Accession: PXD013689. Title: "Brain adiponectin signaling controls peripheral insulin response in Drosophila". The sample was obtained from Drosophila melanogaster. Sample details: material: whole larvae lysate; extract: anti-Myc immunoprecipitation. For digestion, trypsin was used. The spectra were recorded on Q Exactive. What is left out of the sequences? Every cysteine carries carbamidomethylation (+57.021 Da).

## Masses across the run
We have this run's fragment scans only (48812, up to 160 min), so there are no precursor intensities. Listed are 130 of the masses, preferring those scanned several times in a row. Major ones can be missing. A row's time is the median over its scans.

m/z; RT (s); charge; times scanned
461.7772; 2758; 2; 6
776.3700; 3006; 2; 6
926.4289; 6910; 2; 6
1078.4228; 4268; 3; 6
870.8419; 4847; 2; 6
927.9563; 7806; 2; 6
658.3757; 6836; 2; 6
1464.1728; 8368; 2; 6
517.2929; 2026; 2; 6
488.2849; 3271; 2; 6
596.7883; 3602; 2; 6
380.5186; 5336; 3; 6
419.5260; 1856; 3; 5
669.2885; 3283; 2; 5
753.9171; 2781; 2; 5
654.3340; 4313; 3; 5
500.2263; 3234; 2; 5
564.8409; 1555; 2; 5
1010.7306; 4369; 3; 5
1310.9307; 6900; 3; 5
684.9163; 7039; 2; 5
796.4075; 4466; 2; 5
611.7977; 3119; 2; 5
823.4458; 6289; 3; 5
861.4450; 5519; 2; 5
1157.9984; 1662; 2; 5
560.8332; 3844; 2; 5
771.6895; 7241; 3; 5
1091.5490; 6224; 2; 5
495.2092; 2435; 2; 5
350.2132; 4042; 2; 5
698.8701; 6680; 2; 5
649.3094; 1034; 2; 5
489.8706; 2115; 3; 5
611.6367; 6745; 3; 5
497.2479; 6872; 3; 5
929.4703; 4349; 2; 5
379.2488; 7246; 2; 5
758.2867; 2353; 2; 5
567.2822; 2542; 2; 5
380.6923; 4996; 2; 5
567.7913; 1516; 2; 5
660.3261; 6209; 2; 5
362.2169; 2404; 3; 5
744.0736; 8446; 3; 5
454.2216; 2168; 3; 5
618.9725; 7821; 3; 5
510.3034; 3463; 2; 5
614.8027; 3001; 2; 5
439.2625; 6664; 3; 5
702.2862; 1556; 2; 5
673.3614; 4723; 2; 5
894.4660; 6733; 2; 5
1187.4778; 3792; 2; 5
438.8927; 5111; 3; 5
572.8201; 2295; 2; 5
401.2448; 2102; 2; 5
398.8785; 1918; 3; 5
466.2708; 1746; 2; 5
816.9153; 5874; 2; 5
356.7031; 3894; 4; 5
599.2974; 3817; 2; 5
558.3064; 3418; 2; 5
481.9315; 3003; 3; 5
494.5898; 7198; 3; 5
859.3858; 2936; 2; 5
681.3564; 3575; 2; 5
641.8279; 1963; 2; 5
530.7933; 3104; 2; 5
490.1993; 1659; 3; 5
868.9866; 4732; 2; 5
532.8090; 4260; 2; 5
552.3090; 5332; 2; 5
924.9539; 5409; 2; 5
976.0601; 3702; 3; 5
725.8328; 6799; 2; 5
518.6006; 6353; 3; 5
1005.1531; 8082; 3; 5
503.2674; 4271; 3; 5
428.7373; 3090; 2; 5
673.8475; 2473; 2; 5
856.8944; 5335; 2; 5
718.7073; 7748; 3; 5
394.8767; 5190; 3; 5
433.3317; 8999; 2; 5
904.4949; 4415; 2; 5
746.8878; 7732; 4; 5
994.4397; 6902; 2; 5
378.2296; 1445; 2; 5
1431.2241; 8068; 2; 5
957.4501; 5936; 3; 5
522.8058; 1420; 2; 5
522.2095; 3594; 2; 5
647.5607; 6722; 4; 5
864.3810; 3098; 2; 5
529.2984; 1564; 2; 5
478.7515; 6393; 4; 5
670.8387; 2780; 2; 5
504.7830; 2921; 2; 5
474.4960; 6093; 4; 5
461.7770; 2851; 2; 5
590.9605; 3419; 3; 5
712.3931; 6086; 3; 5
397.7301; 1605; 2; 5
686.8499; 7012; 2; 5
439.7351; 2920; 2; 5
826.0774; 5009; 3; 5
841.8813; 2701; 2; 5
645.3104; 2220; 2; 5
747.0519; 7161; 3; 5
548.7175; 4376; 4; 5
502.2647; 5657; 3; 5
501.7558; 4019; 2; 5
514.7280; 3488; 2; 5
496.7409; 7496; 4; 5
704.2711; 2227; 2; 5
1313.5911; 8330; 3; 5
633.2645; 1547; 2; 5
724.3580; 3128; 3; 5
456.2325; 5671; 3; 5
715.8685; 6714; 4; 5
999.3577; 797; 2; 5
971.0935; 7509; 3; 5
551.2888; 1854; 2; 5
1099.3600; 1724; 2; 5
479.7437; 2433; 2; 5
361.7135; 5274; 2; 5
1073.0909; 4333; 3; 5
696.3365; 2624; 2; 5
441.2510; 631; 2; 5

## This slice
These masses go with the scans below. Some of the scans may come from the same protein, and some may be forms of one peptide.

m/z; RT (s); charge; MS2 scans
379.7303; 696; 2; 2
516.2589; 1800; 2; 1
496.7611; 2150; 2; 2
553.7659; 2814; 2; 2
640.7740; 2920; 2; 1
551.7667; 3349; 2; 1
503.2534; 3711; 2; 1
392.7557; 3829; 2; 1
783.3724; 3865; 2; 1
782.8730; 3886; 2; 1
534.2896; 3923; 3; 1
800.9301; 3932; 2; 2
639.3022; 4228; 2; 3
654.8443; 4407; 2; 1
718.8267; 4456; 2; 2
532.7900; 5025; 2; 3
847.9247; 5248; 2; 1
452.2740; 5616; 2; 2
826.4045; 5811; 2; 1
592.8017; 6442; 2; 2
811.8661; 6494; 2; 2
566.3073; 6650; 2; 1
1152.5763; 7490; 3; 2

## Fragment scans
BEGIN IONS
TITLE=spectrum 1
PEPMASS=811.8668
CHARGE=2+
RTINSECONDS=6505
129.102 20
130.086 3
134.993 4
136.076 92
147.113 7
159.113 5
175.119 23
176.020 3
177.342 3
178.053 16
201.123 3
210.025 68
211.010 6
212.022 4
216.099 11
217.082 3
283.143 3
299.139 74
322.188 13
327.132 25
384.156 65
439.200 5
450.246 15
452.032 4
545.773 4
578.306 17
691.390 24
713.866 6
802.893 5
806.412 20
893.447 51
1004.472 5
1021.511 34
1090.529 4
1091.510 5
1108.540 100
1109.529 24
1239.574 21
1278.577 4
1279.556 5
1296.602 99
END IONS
Annotated peaks:
* 175.119 = y1
* 322.188 = y2
* 450.246 = y3
* 578.306 = y4
* 691.390 = y5
* 806.412 = y6
* 893.447 = y7
* 1021.511 = y8
* 1108.540 = y9
* 1239.574 = y10
* 1296.602 = y11
* 327.132 = b2
* 384.156 = b3
* 1004.472 = y8-NH3
* 1090.529 = y9-H2O
* 1091.510 = y9-NH3
* 545.773 = y9-H2O 2+
* 299.139 = a2
* 216.099 = internal SQ
* 136.076 = immonium Y
Shortlist:
  YYGMSQSDLQQFR	very high, 99%
From: Tiggrin (Tig, Q9VMD9)

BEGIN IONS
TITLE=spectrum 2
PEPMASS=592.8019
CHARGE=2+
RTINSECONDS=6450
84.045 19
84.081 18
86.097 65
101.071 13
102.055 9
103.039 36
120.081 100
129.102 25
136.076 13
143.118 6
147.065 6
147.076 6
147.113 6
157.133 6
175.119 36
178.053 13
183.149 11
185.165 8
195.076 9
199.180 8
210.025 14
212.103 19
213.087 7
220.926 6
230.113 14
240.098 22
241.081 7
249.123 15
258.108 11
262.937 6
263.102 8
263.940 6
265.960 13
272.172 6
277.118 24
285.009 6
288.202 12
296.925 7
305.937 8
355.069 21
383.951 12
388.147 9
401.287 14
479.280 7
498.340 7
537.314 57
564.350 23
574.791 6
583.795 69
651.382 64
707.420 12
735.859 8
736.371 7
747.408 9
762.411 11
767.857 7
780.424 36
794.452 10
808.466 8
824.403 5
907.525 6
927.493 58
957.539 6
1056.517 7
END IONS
Annotated peaks:
* 175.119 = y1
* 288.202 = y2
* 401.287 = y3
* 564.350 = y4
* 651.382 = y5
* 780.424 = y6
* 927.493 = y7
* 258.108 = b2
* 762.411 = y6-H2O
* 240.098 = b2-H2O
* 241.081 = b2-NH3
* 388.147 = b3-NH3
* 101.071 = a1
* 230.113 = a2
* 583.795 = prec-H2O 2+
* 249.123 = internal EF-CO
* 277.118 = internal EF
* 84.045 = immonium E-H2O
* 86.097 = immonium L/I
* 102.055 = immonium E
* 120.081 = immonium F
* 136.076 = immonium Y
Shortlist:
  QEFESYLIR	very high, 99%
From: Tiggrin (Tig, Q9VMD9)

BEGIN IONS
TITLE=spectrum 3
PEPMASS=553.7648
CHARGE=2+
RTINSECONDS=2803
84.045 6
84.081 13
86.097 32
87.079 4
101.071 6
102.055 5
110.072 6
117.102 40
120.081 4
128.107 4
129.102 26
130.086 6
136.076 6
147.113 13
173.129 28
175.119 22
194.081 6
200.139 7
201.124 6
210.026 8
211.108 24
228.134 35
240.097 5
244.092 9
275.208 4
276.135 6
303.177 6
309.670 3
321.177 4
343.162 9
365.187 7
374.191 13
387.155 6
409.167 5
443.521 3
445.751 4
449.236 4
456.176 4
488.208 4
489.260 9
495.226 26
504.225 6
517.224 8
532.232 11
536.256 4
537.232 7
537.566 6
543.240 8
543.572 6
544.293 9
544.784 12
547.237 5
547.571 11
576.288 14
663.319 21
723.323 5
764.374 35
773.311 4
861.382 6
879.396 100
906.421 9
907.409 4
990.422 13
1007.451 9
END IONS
Annotated peaks:
* 175.119 = y1
* 303.177 = y2
* 489.260 = y3
* 576.288 = y4
* 663.319 = y5
* 764.374 = y6
* 879.396 = y7
* 1007.451 = y8
* 504.225 = y8 2+
* 228.134 = b2
* 343.162 = b3
* 861.382 = y7-H2O
* 990.422 = y8-NH3
* 495.226 = y8-H2O 2+
* 211.108 = b2-NH3
* 200.139 = a2
* 244.092 = internal QD
* 84.045 = immonium Q-NH3
* 101.071 = immonium Q
Shortlist:
  VQDTSSWQR	very high, 99%
From: Tiggrin (Tig, Q9VMD9)

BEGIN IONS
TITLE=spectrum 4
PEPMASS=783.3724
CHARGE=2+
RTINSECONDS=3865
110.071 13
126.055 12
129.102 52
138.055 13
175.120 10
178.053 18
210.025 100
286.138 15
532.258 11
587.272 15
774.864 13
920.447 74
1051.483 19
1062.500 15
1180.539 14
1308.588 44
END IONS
Annotated peaks:
* 175.120 = y1
* 920.447 = y7
* 1051.483 = y8
* 1180.539 = y9
* 1308.588 = y10
Shortlist:
  KQQEMPYEQVER as its M+1 isotope	high, 90%
From: Tiggrin (Tig, Q9VMD9)

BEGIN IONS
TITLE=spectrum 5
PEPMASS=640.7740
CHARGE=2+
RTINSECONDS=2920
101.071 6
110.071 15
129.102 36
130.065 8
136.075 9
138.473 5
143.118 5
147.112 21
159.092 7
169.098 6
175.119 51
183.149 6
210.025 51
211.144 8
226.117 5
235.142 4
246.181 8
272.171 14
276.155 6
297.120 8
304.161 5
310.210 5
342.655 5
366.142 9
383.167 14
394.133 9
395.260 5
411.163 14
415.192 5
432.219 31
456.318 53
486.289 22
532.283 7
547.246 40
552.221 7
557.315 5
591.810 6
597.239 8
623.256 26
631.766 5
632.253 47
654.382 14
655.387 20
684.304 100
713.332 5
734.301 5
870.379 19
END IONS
Annotated peaks:
* 175.119 = y1
* 304.161 = y2
* 432.219 = y3
* 547.246 = y4
* 684.304 = y5
* 342.655 = y5 2+
* 870.379 = y6
* 297.120 = b3
* 411.163 = b4
* 597.239 = b5
* 734.301 = b6
* 415.192 = y3-NH3
* 394.133 = b4-NH3
* 383.167 = a4
* 631.766 = prec-H2O 2+
* 632.253 = prec-NH3 2+
* 101.071 = immonium Q
* 110.071 = immonium H
* 159.092 = immonium W
Shortlist:
  (pyro)-QANNWHDQER	very high, 99%
From: Tiggrin (Tig, Q9VMD9)

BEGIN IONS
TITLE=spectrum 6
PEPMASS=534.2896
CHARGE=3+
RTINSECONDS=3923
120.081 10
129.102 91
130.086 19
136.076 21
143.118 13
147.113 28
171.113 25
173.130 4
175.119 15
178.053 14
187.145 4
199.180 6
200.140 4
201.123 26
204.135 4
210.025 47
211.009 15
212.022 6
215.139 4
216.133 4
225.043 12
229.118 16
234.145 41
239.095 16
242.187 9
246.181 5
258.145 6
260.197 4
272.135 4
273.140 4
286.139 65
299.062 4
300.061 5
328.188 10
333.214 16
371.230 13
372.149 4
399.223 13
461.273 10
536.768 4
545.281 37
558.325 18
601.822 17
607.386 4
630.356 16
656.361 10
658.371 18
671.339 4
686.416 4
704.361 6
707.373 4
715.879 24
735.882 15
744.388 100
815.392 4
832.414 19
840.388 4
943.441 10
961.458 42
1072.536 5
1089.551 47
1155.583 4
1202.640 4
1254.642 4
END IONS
Annotated peaks:
* 147.113 = y1
* 234.145 = y2
* 333.214 = y3
* 461.273 = y4
* 704.361 = y6
* 832.414 = y7
* 961.458 = y8
* 1089.551 = y9
* 545.281 = y9 2+
* 1202.640 = y10
* 601.822 = y10 2+
* 658.371 = y11 2+
* 715.879 = y12 2+
* 744.388 = y13 2+
* 171.113 = b2
* 286.139 = b3
* 399.223 = b4
* 129.102 = y1-H2O
* 130.086 = y1-NH3
* 216.133 = y2-H2O
* 815.392 = y7-NH3
* 943.441 = y8-H2O
* 1072.536 = y9-NH3
* 536.768 = y9-NH3 2+
* 707.373 = y12-NH3 2+
* 735.882 = y13-NH3 2+
* 143.118 = a2
* 258.145 = a3
* 371.230 = a4
* 201.123 = internal DL-CO
* 229.118 = internal DL
* 242.187 = internal IK
* 372.149 = internal EQN
Shortlist:
  IGDLIKEQNEQVSK	very high, 99%
From: Tiggrin (Tig, Q9VMD9)

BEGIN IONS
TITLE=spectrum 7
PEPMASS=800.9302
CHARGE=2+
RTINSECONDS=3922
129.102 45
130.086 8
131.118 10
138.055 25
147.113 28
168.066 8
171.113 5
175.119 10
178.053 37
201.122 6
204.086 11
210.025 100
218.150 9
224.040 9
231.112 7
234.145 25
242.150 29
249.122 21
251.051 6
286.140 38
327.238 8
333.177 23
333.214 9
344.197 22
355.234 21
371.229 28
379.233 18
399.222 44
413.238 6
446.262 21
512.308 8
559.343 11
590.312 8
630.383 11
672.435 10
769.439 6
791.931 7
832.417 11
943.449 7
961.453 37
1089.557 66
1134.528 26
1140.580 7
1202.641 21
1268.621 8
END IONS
Same neutral mass as scan 6, at another charge and at about the same time. Recurring here: that scan's b4, y1, y2, y3, y7, y8, y9 and y10.
Annotated peaks:
* 147.113 = y1
* 234.145 = y2
* 333.214 = y3
* 590.312 = y5
* 832.417 = y7
* 961.453 = y8
* 1089.557 = y9
* 1202.641 = y10
* 171.113 = b2
* 286.140 = b3
* 399.222 = b4
* 512.308 = b5
* 769.439 = b7
* 1140.580 = b10
* 129.102 = y1-H2O
* 130.086 = y1-NH3
* 943.449 = y8-H2O
* 371.229 = a4
* 791.931 = prec-H2O 2+
Shortlist:
  IGDLIKEQNEQVSK	very high, 99%
From: Tiggrin (Tig, Q9VMD9)

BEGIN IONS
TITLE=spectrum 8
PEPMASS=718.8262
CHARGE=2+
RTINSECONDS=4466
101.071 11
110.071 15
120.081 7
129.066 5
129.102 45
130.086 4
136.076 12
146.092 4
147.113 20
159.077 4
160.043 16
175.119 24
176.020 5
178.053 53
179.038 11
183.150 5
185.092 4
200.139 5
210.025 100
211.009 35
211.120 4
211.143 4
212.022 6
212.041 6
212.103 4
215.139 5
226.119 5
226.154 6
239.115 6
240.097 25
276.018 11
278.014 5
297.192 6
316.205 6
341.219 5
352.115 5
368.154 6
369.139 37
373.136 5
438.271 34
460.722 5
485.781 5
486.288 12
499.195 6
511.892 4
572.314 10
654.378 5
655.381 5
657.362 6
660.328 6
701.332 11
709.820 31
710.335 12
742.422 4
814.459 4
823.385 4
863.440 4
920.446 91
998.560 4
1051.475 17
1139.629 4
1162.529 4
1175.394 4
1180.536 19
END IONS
Annotated peaks:
* 175.119 = y1
* 660.328 = y5
* 823.385 = y6
* 920.446 = y7
* 460.722 = y7 2+
* 1051.475 = y8
* 1180.536 = y9
* 1162.529 = y9-H2O
* 239.115 = b2-H2O
* 240.097 = b2-NH3
* 368.154 = b3-H2O
* 369.139 = b3-NH3
* 499.195 = b4-H2O
* 101.071 = a1
* 709.820 = prec-H2O 2+
* 136.076 = immonium Y
Shortlist:
  QQEMPYEQVER	very high, 99%
From: Tiggrin (Tig, Q9VMD9)

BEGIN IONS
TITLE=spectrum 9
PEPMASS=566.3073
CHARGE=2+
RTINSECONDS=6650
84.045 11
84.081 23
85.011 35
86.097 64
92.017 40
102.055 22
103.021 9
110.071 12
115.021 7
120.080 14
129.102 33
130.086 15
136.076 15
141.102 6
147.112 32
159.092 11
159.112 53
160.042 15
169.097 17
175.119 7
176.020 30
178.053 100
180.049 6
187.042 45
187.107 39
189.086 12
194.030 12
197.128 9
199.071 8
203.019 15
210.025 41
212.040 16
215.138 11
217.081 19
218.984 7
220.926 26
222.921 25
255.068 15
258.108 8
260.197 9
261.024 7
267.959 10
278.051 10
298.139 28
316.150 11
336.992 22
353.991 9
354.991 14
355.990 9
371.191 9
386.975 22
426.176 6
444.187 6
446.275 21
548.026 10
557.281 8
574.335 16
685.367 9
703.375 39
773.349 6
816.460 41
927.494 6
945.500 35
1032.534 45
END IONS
Annotated peaks:
* 147.112 = y1
* 260.197 = y2
* 446.275 = y3
* 574.335 = y4
* 703.375 = y5
* 816.460 = y6
* 945.500 = y7
* 1032.534 = y8
* 187.107 = b2
* 316.150 = b3
* 129.102 = y1-H2O
* 130.086 = y1-NH3
* 685.367 = y5-H2O
* 927.494 = y7-H2O
* 169.097 = b2-H2O
* 298.139 = b3-H2O
* 159.112 = a2
* 371.191 = internal IEQ
* 426.176 = internal EQW-H2O
* 444.187 = internal EQW
* 84.045 = immonium E-H2O
* 84.081 = immonium K-NH3
* 86.097 = immonium L/I
* 102.055 = immonium E
* 159.092 = immonium W
Shortlist:
  VSEIEQWIK	very high, 99%
From: Tiggrin (Tig, Q9VMD9)

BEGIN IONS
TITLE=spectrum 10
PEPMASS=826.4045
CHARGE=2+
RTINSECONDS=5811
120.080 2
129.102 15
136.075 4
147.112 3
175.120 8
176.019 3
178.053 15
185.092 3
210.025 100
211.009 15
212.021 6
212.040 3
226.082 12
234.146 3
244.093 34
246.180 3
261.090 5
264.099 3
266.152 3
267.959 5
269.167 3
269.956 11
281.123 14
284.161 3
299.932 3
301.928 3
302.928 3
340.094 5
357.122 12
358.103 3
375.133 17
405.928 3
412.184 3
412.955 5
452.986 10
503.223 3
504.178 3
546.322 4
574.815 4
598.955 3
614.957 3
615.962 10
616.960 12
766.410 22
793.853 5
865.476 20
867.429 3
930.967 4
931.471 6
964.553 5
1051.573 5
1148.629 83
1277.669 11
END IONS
Annotated peaks:
* 147.112 = y1
* 246.180 = y2
* 546.322 = y5
* 766.410 = y7
* 865.476 = y8
* 964.553 = y9
* 1051.573 = y10
* 1148.629 = y11
* 574.815 = y11 2+
* 1277.669 = y12
* 244.093 = b2
* 375.133 = b3
* 504.178 = b4
* 129.102 = y1-H2O
* 226.082 = b2-H2O
* 357.122 = b3-H2O
* 358.103 = b3-NH3
* 185.092 = internal PS
* 261.090 = internal ME
* 266.152 = internal PSV-H2O
* 284.161 = internal PSV
* 136.075 = immonium Y
Shortlist:
  ENMEPSVVGYNSVVK	very high, 99%
From: Tiggrin (Tig, Q9VMD9)

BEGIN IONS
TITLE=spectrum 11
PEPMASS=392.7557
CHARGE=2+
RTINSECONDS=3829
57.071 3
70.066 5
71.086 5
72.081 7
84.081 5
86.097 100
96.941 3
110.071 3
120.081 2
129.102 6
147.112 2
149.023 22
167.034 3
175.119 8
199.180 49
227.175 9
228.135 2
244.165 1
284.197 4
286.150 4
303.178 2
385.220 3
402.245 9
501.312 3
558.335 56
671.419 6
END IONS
Annotated peaks:
* 175.119 = y1
* 303.178 = y2
* 402.245 = y3
* 501.312 = y4
* 558.335 = y5
* 671.419 = y6
* 227.175 = b2
* 284.197 = b3
* 286.150 = y2-NH3
* 385.220 = y3-NH3
* 199.180 = a2
* 228.135 = internal VQ
* 72.081 = immonium V
* 86.097 = immonium L/I
Shortlist:
  LLGVVQR	very high, 99%
From: Tiggrin (Tig, Q9VMD9)

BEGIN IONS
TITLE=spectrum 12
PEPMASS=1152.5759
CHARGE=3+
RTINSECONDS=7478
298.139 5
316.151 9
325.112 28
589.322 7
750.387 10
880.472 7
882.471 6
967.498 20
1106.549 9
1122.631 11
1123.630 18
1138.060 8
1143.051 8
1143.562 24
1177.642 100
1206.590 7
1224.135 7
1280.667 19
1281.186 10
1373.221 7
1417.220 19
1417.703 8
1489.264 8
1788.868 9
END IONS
Annotated peaks:
* 880.472 = y8
* 967.498 = y9
* 1177.642 = y11
* 589.322 = y11 2+
* 1224.135 = y23 2+
* 1280.667 = y24 2+
* 1373.221 = y26 2+
* 316.151 = b3
* 298.139 = b3-H2O
Shortlist:
  LSDYGSSGQLNSGFLGHQQTSLPLSSTTTTITR as its M+1 isotope	low, 55%
From: Tiggrin (Tig, Q9VMD9), if the peptide is right

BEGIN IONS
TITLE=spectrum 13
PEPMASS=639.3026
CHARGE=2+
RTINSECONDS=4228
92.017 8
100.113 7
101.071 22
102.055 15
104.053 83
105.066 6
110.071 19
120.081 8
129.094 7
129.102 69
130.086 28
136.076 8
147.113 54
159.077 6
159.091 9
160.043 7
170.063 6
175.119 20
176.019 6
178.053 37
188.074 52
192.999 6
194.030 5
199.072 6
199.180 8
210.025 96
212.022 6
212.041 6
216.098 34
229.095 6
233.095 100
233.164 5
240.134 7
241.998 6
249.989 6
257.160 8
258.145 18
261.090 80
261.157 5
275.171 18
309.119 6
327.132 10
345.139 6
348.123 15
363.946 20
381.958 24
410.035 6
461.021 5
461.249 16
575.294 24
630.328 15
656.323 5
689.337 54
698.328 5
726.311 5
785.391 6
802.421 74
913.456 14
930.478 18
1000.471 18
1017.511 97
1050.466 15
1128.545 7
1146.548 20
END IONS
Annotated peaks:
* 147.113 = y1
* 275.171 = y2
* 461.249 = y3
* 575.294 = y4
* 689.337 = y5
* 802.421 = y6
* 930.478 = y7
* 1017.511 = y8
* 1146.548 = y9
* 261.090 = b2
* 348.123 = b3
* 129.102 = y1-H2O
* 130.086 = y1-NH3
* 257.160 = y2-H2O
* 258.145 = y2-NH3
* 785.391 = y6-NH3
* 913.456 = y7-NH3
* 1128.545 = y9-H2O
* 233.095 = a2
* 216.098 = internal SQ
* 229.095 = internal NN
* 327.132 = internal ESQ-H2O
* 345.139 = internal ESQ
* 101.071 = immonium Q
* 102.055 = immonium E
* 104.053 = immonium M
* 159.091 = immonium W
Shortlist:
  MESQLNNWQK	very high, 99%
From: Tiggrin (Tig, Q9VMD9)

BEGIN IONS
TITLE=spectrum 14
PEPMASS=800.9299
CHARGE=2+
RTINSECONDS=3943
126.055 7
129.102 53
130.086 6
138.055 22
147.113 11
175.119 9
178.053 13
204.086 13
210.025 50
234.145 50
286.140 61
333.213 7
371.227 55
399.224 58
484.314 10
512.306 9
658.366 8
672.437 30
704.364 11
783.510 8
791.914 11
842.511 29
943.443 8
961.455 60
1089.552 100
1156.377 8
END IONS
The same precursor as scan 7 and at about the same time. Shared peaks include scan 7's b3, b4, b5, y1, y2, y3, y8 and y9.
Annotated peaks:
* 147.113 = y1
* 234.145 = y2
* 333.213 = y3
* 704.364 = y6
* 961.455 = y8
* 1089.552 = y9
* 658.366 = y11 2+
* 286.140 = b3
* 399.224 = b4
* 512.306 = b5
* 129.102 = y1-H2O
* 130.086 = y1-NH3
* 943.443 = y8-H2O
* 371.227 = a4
* 484.314 = a5
Shortlist:
  IGDLIKEQNEQVSK	very high, 99%
From: Tiggrin (Tig, Q9VMD9)

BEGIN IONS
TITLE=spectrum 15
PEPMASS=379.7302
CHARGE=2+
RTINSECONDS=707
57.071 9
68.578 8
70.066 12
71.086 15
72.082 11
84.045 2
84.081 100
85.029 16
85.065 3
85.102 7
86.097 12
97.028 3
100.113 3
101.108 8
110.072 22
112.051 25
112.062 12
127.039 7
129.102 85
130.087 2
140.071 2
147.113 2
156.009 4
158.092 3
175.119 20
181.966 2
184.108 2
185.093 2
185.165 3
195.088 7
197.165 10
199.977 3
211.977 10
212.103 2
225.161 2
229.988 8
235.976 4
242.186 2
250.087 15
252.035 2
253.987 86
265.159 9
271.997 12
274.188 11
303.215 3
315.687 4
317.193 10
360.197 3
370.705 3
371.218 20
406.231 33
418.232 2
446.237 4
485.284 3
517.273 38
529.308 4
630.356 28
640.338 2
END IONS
Annotated peaks:
* 175.119 = y1
* 317.193 = y3
* 446.237 = y4
* 517.273 = y5
* 630.356 = y6
* 242.186 = b2
* 158.092 = y1-NH3
* 225.161 = b2-NH3
* 101.108 = a1
* 371.218 = prec-NH3 2+
* 84.045 = immonium E-H2O
* 84.081 = immonium K-NH3
* 86.097 = immonium L/I
Shortlist:
  KLAEAAR	very high, 99%
From: Tiggrin (Tig, Q9VMD9)

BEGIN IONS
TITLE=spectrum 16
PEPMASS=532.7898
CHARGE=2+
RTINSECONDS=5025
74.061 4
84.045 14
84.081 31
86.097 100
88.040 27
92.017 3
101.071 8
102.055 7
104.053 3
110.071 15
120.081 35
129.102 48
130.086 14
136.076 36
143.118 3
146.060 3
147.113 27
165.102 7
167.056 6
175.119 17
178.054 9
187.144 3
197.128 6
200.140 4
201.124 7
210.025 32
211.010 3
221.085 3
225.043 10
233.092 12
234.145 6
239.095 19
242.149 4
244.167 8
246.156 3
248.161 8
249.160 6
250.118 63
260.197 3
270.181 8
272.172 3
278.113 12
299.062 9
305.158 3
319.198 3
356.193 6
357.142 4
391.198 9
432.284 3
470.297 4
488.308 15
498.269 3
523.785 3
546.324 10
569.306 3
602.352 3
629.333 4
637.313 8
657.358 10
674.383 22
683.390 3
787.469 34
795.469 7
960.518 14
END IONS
Annotated peaks:
* 147.113 = y1
* 248.161 = y2
* 319.198 = y3
* 432.284 = y4
* 546.324 = y5
* 674.383 = y6
* 787.469 = y7
* 278.113 = b2
* 391.198 = b3
* 129.102 = y1-H2O
* 130.086 = y1-NH3
* 657.358 = y6-NH3
* 250.118 = a2
* 523.785 = prec-H2O 2+
* 242.149 = internal LQ
* 356.193 = internal LQN
* 74.061 = immonium T
* 84.045 = immonium Q-NH3
* 84.081 = immonium K-NH3
* 86.097 = immonium L/I
* 101.071 = immonium Q
* 136.076 = immonium Y
Shortlist:
  NYLQNLATK	very high, 99%
From: Tiggrin (Tig, Q9VMD9)

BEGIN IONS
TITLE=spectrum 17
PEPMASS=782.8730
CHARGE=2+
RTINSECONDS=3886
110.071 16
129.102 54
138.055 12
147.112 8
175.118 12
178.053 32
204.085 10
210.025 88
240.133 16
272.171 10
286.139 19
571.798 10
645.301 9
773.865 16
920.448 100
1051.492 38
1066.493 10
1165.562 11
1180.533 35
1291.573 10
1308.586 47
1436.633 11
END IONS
Against scan 8, this peptide measures about 128.09 Da heavier. The peaks in common include that scan's y1, y7, y8 and y9.
Annotated peaks:
* 175.118 = y1
* 920.448 = y7
* 1051.492 = y8
* 1180.533 = y9
* 1308.586 = y10
* 1436.633 = y11
* 645.301 = b5
* 1291.573 = y10-NH3
* 240.133 = b2-NH3
* 773.865 = prec-H2O 2+
Shortlist:
  KQQEMPYEQVER	very high, 99%
From: Tiggrin (Tig, Q9VMD9)

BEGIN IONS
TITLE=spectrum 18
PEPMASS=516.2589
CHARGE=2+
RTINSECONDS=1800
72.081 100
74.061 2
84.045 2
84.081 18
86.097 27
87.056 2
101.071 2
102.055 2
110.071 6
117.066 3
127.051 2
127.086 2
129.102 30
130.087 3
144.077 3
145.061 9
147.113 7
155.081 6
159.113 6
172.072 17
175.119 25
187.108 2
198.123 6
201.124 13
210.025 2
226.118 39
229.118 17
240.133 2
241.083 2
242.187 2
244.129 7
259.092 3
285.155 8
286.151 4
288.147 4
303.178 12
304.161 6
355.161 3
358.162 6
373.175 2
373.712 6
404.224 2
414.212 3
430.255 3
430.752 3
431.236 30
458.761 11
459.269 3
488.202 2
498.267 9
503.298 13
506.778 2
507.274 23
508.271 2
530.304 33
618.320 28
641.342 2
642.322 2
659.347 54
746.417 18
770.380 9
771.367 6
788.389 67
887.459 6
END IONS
Annotated peaks:
* 175.119 = y1
* 303.178 = y2
* 431.236 = y3
* 530.304 = y4
* 659.347 = y5
* 788.389 = y6
* 887.459 = y7
* 145.061 = b2
* 244.129 = b3
* 373.175 = b4
* 286.151 = y2-NH3
* 414.212 = y3-NH3
* 641.342 = y5-H2O
* 642.322 = y5-NH3
* 770.380 = y6-H2O
* 771.367 = y6-NH3
* 127.051 = b2-H2O
* 226.118 = b3-H2O
* 355.161 = b4-H2O
* 117.066 = a2
* 159.113 = internal SV-CO
* 187.108 = internal SV
* 201.124 = internal VE-CO
* 229.118 = internal VE
* 241.083 = internal EE-H2O
* 259.092 = internal EE
* 358.162 = internal VEE
* 72.081 = immonium V
* 84.045 = immonium E-H2O
* 101.071 = immonium Q
* 102.055 = immonium E
Shortlist:
  GSVEEVQQR	very high, 99%
From: Tiggrin (Tig, Q9VMD9)

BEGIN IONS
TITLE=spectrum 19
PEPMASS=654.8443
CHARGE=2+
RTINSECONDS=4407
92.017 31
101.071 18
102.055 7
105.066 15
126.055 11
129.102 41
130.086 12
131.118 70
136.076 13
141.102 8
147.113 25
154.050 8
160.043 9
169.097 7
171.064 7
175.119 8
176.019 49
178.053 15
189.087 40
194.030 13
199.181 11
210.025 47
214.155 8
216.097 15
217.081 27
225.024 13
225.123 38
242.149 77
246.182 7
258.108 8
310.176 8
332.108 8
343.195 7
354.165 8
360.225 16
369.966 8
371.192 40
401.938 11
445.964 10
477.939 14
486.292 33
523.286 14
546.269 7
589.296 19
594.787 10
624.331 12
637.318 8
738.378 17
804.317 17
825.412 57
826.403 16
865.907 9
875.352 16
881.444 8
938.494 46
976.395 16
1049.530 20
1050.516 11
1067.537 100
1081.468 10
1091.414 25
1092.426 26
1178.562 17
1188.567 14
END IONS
Annotated peaks:
* 147.113 = y1
* 246.182 = y2
* 360.225 = y3
* 523.286 = y4
* 624.331 = y5
* 738.378 = y6
* 825.412 = y7
* 938.494 = y8
* 1067.537 = y9
* 242.149 = b2
* 371.192 = b3
* 129.102 = y1-H2O
* 130.086 = y1-NH3
* 1049.530 = y9-H2O
* 1050.516 = y9-NH3
* 1178.562 = y10-NH3
* 589.296 = y10-H2O 2+
* 225.123 = b2-NH3
* 354.165 = b3-NH3
* 214.155 = a2
* 343.195 = a3
* 216.097 = internal NT
* 258.108 = internal QE
* 101.071 = immonium Q
* 102.055 = immonium E
* 136.076 = immonium Y
Shortlist:
  LQELSNTYNVK	very high, 99%
From: Tiggrin (Tig, Q9VMD9)

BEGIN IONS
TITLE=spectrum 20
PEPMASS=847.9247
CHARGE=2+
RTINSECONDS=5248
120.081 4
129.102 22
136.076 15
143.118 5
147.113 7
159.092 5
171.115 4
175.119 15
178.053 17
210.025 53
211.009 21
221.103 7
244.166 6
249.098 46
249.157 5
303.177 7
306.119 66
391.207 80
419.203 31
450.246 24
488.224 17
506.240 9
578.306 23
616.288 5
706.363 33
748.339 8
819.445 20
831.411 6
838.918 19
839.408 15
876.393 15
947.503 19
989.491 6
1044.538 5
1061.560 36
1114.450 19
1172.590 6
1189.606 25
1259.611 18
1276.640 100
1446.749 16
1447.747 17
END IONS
Annotated peaks:
* 175.119 = y1
* 303.177 = y2
* 450.246 = y3
* 578.306 = y4
* 706.363 = y5
* 819.445 = y6
* 947.503 = y7
* 1061.560 = y8
* 1189.606 = y9
* 1276.640 = y10
* 1446.749 = y12
* 249.098 = b2
* 306.119 = b3
* 419.203 = b4
* 506.240 = b5
* 748.339 = b7
* 876.393 = b8
* 989.491 = b9
* 1172.590 = y9-NH3
* 1259.611 = y10-NH3
* 488.224 = b5-H2O
* 616.288 = b6-H2O
* 221.103 = a2
* 391.207 = a4
* 838.918 = prec-H2O 2+
* 839.408 = prec-NH3 2+
* 120.081 = immonium F
* 1447.747 = y12 13C
Shortlist:
  (pyro)-QHGISQNQLQQFQR	very high, 99%
From: Tiggrin (Tig, Q9VMD9)

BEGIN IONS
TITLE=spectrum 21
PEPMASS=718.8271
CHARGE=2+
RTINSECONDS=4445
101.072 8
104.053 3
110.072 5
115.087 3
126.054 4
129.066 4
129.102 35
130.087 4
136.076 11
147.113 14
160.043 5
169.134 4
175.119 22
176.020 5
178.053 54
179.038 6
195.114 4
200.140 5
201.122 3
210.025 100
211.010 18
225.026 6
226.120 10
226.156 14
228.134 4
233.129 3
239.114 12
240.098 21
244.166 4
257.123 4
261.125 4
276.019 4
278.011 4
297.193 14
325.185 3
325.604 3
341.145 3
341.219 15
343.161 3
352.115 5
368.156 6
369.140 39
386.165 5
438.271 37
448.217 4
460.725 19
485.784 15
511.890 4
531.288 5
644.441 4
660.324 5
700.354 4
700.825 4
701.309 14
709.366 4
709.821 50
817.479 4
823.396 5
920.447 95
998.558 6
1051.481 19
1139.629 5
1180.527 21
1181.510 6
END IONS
Same precursor as scan 8 and at about the same time. Shared peaks include that scan's y1, y5, y6, y7, y7 2+, y8 and y9.
Annotated peaks:
* 175.119 = y1
* 531.288 = y4
* 660.324 = y5
* 823.396 = y6
* 920.447 = y7
* 460.725 = y7 2+
* 1051.481 = y8
* 1180.527 = y9
* 257.123 = b2
* 386.165 = b3
* 239.114 = b2-H2O
* 240.098 = b2-NH3
* 368.156 = b3-H2O
* 369.140 = b3-NH3
* 101.072 = a1
* 709.821 = prec-H2O 2+
* 200.140 = internal QV-CO
* 228.134 = internal QV
* 233.129 = internal PY-CO
* 261.125 = internal PY
* 104.053 = immonium M
* 136.076 = immonium Y
Shortlist:
  QQEMPYEQVER	very high, 99%
From: Tiggrin (Tig, Q9VMD9)

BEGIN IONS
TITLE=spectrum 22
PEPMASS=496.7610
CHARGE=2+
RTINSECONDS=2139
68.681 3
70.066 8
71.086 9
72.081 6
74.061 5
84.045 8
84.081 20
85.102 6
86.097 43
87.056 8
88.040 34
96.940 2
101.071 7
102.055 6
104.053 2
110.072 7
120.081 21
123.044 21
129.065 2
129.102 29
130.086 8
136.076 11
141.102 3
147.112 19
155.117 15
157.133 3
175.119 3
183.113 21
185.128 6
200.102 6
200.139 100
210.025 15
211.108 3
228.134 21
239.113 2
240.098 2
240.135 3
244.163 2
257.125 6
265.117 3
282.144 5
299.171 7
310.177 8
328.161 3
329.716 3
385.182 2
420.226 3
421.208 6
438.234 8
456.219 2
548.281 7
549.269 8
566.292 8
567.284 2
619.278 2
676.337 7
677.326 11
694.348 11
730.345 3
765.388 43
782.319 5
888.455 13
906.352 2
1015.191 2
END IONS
Annotated peaks:
* 147.112 = y1
* 310.177 = y2
* 438.234 = y3
* 566.292 = y4
* 694.348 = y5
* 765.388 = y6
* 228.134 = b2
* 299.171 = b3
* 129.102 = y1-H2O
* 130.086 = y1-NH3
* 420.226 = y3-H2O
* 421.208 = y3-NH3
* 548.281 = y4-H2O
* 549.269 = y4-NH3
* 677.326 = y5-NH3
* 211.108 = b2-NH3
* 282.144 = b3-NH3
* 87.056 = a1
* 200.139 = a2
* 157.133 = internal LA-CO
* 185.128 = internal LA
* 200.102 = internal AQ
* 257.125 = internal QQ
* 328.161 = internal AQQ
* 385.182 = internal QQQ
* 456.219 = internal AQQQ
* 84.045 = immonium Q-NH3
* 84.081 = immonium K-NH3
* 86.097 = immonium L/I
* 101.071 = immonium Q
* 136.076 = immonium Y
Shortlist:
  NLAQQQYK	very high, 99%
From: Tiggrin (Tig, Q9VMD9)

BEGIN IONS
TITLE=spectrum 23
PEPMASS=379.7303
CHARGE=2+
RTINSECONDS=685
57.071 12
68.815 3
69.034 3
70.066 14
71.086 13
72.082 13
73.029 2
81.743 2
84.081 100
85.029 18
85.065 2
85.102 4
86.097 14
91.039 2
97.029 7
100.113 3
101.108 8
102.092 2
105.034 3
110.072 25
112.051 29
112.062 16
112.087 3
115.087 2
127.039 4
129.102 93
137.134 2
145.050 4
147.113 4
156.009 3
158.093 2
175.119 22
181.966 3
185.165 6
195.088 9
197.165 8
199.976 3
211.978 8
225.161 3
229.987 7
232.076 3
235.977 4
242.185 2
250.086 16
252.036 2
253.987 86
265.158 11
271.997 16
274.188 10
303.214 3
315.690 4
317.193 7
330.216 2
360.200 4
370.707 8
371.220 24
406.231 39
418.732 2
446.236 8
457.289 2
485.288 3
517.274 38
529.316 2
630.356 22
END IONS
Same precursor as scan 15 and at about the same time. Shared peaks include scan 15's b2, y1, y3, y4, y5 and y6.
Annotated peaks:
* 175.119 = y1
* 317.193 = y3
* 446.236 = y4
* 517.274 = y5
* 630.356 = y6
* 242.185 = b2
* 158.093 = y1-NH3
* 225.161 = b2-NH3
* 101.108 = a1
* 371.220 = prec-NH3 2+
* 84.081 = immonium K-NH3
* 86.097 = immonium L/I
* 112.087 = immonium R-NH3
Shortlist:
  KLAEAAR	very high, 99%
From: Tiggrin (Tig, Q9VMD9)

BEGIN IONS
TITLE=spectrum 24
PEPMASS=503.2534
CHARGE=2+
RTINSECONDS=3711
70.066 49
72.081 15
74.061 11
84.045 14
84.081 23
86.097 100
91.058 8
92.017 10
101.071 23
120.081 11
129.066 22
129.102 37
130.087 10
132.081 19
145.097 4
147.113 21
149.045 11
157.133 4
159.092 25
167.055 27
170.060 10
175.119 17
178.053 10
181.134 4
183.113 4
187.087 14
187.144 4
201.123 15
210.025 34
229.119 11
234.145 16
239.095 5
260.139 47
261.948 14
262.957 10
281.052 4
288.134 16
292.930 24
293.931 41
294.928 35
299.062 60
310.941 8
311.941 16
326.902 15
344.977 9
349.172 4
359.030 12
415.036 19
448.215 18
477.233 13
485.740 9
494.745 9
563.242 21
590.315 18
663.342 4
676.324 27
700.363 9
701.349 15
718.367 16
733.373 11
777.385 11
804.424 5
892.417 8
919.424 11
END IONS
Annotated peaks:
* 147.113 = y1
* 234.145 = y2
* 349.172 = y3
* 477.233 = y4
* 590.315 = y5
* 718.367 = y6
* 288.134 = b2
* 129.102 = y1-H2O
* 130.087 = y1-NH3
* 700.363 = y6-H2O
* 701.349 = y6-NH3
* 74.061 = a1
* 260.139 = a2
* 494.745 = prec-NH3 2+
* 84.045 = immonium Q-NH3
* 84.081 = immonium K-NH3
* 86.097 = immonium L/I
* 101.071 = immonium Q
* 159.092 = immonium W
Shortlist:
  TWQIQDSK	very high, 99%
From: Tiggrin (Tig, Q9VMD9)

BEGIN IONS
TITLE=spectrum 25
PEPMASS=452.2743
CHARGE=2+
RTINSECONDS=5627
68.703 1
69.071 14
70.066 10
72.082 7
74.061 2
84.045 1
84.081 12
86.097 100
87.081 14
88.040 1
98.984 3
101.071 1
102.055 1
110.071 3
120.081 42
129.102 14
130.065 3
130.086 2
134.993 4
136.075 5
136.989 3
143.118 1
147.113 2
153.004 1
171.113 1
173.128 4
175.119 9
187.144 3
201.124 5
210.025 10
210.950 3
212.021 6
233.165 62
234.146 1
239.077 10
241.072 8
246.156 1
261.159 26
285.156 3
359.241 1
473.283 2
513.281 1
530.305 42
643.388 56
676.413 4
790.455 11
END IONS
Annotated peaks:
* 175.119 = y1
* 246.156 = y2
* 359.241 = y3
* 473.283 = y4
* 530.305 = y5
* 643.388 = y6
* 790.455 = y7
* 261.159 = b2
* 513.281 = y5-NH3
* 233.165 = a2
* 143.118 = internal IG-CO
* 171.113 = internal IG
* 285.156 = internal IGN
* 86.097 = immonium L/I
* 120.081 = immonium F
Shortlist:
  IFIGNLAR	very high, 99%
From: Tiggrin (Tig, Q9VMD9)

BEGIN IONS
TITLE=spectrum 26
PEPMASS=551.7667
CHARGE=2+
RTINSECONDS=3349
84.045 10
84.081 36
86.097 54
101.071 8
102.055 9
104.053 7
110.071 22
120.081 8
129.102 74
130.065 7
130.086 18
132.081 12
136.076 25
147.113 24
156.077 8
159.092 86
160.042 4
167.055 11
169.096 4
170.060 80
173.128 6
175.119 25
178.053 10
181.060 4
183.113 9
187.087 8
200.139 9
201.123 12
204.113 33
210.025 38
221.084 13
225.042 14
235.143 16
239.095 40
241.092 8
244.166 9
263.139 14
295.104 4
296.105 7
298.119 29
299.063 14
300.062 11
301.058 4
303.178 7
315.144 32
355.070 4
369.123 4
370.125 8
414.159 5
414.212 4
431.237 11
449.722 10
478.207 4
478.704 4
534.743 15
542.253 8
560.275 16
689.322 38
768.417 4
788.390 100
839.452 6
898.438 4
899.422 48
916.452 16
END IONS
Annotated peaks:
* 175.119 = y1
* 303.178 = y2
* 431.237 = y3
* 560.275 = y4
* 689.322 = y5
* 788.390 = y6
* 916.452 = y7
* 315.144 = b2
* 414.212 = b3
* 898.438 = y7-H2O
* 899.422 = y7-NH3
* 449.722 = y7-H2O 2+
* 298.119 = b2-NH3
* 84.045 = immonium E-H2O
* 101.071 = immonium Q
* 102.055 = immonium E
* 159.092 = immonium W
Shortlist:
  WQVEEQQR	very high, 99%
From: Tiggrin (Tig, Q9VMD9)

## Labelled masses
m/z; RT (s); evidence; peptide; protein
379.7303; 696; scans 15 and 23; KLAEAAR; Tig
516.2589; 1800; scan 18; GSVEEVQQR; Tig
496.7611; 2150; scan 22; NLAQQQYK; Tig
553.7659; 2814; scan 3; VQDTSSWQR; Tig
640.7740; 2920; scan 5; (pyro)-QANNWHDQER; Tig
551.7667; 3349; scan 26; WQVEEQQR; Tig
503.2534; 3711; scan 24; TWQIQDSK; Tig
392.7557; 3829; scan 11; LLGVVQR; Tig
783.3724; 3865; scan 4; KQQEMPYEQVER as its M+1 isotope; Tig
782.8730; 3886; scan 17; KQQEMPYEQVER; Tig
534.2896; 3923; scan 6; IGDLIKEQNEQVSK; Tig
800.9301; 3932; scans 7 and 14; IGDLIKEQNEQVSK; Tig
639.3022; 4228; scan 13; MESQLNNWQK; Tig
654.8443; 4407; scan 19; LQELSNTYNVK; Tig
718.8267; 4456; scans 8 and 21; QQEMPYEQVER; Tig
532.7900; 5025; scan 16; NYLQNLATK; Tig
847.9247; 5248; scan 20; (pyro)-QHGISQNQLQQFQR; Tig
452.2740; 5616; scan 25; IFIGNLAR; Tig
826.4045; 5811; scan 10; ENMEPSVVGYNSVVK; Tig
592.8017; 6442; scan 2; QEFESYLIR; Tig
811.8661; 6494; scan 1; YYGMSQSDLQQFR; Tig
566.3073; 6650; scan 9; VSEIEQWIK; Tig
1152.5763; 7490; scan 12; LSDYGSSGQLNSGFLGHQQTSLPLSSTTTTITR as its M+1 isotope (uncertain); Tig, if the peptide is right

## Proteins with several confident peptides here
- Scans 1, 2, 3, 4, 5, 6, 7, 8, 9, 10, 11, 13, 14, 15, 16, 17, 18, 19, 20, 21, 22, 23, 24, 25 and 26: 20 peptides of Tiggrin (Tig, Q9VMD9). These scans cover residues 238-252, 355-361, 391-399, 429-449, 547-560, 581-589, 595-603, 816-835, 849-858, 1011-1018, 1366-1373, 1381-1392, 1550-1558, 1740-1749, 1797-1804, 1843-1850 and 1883-1895 of its 2188 residues. Scan 12 may belong here too.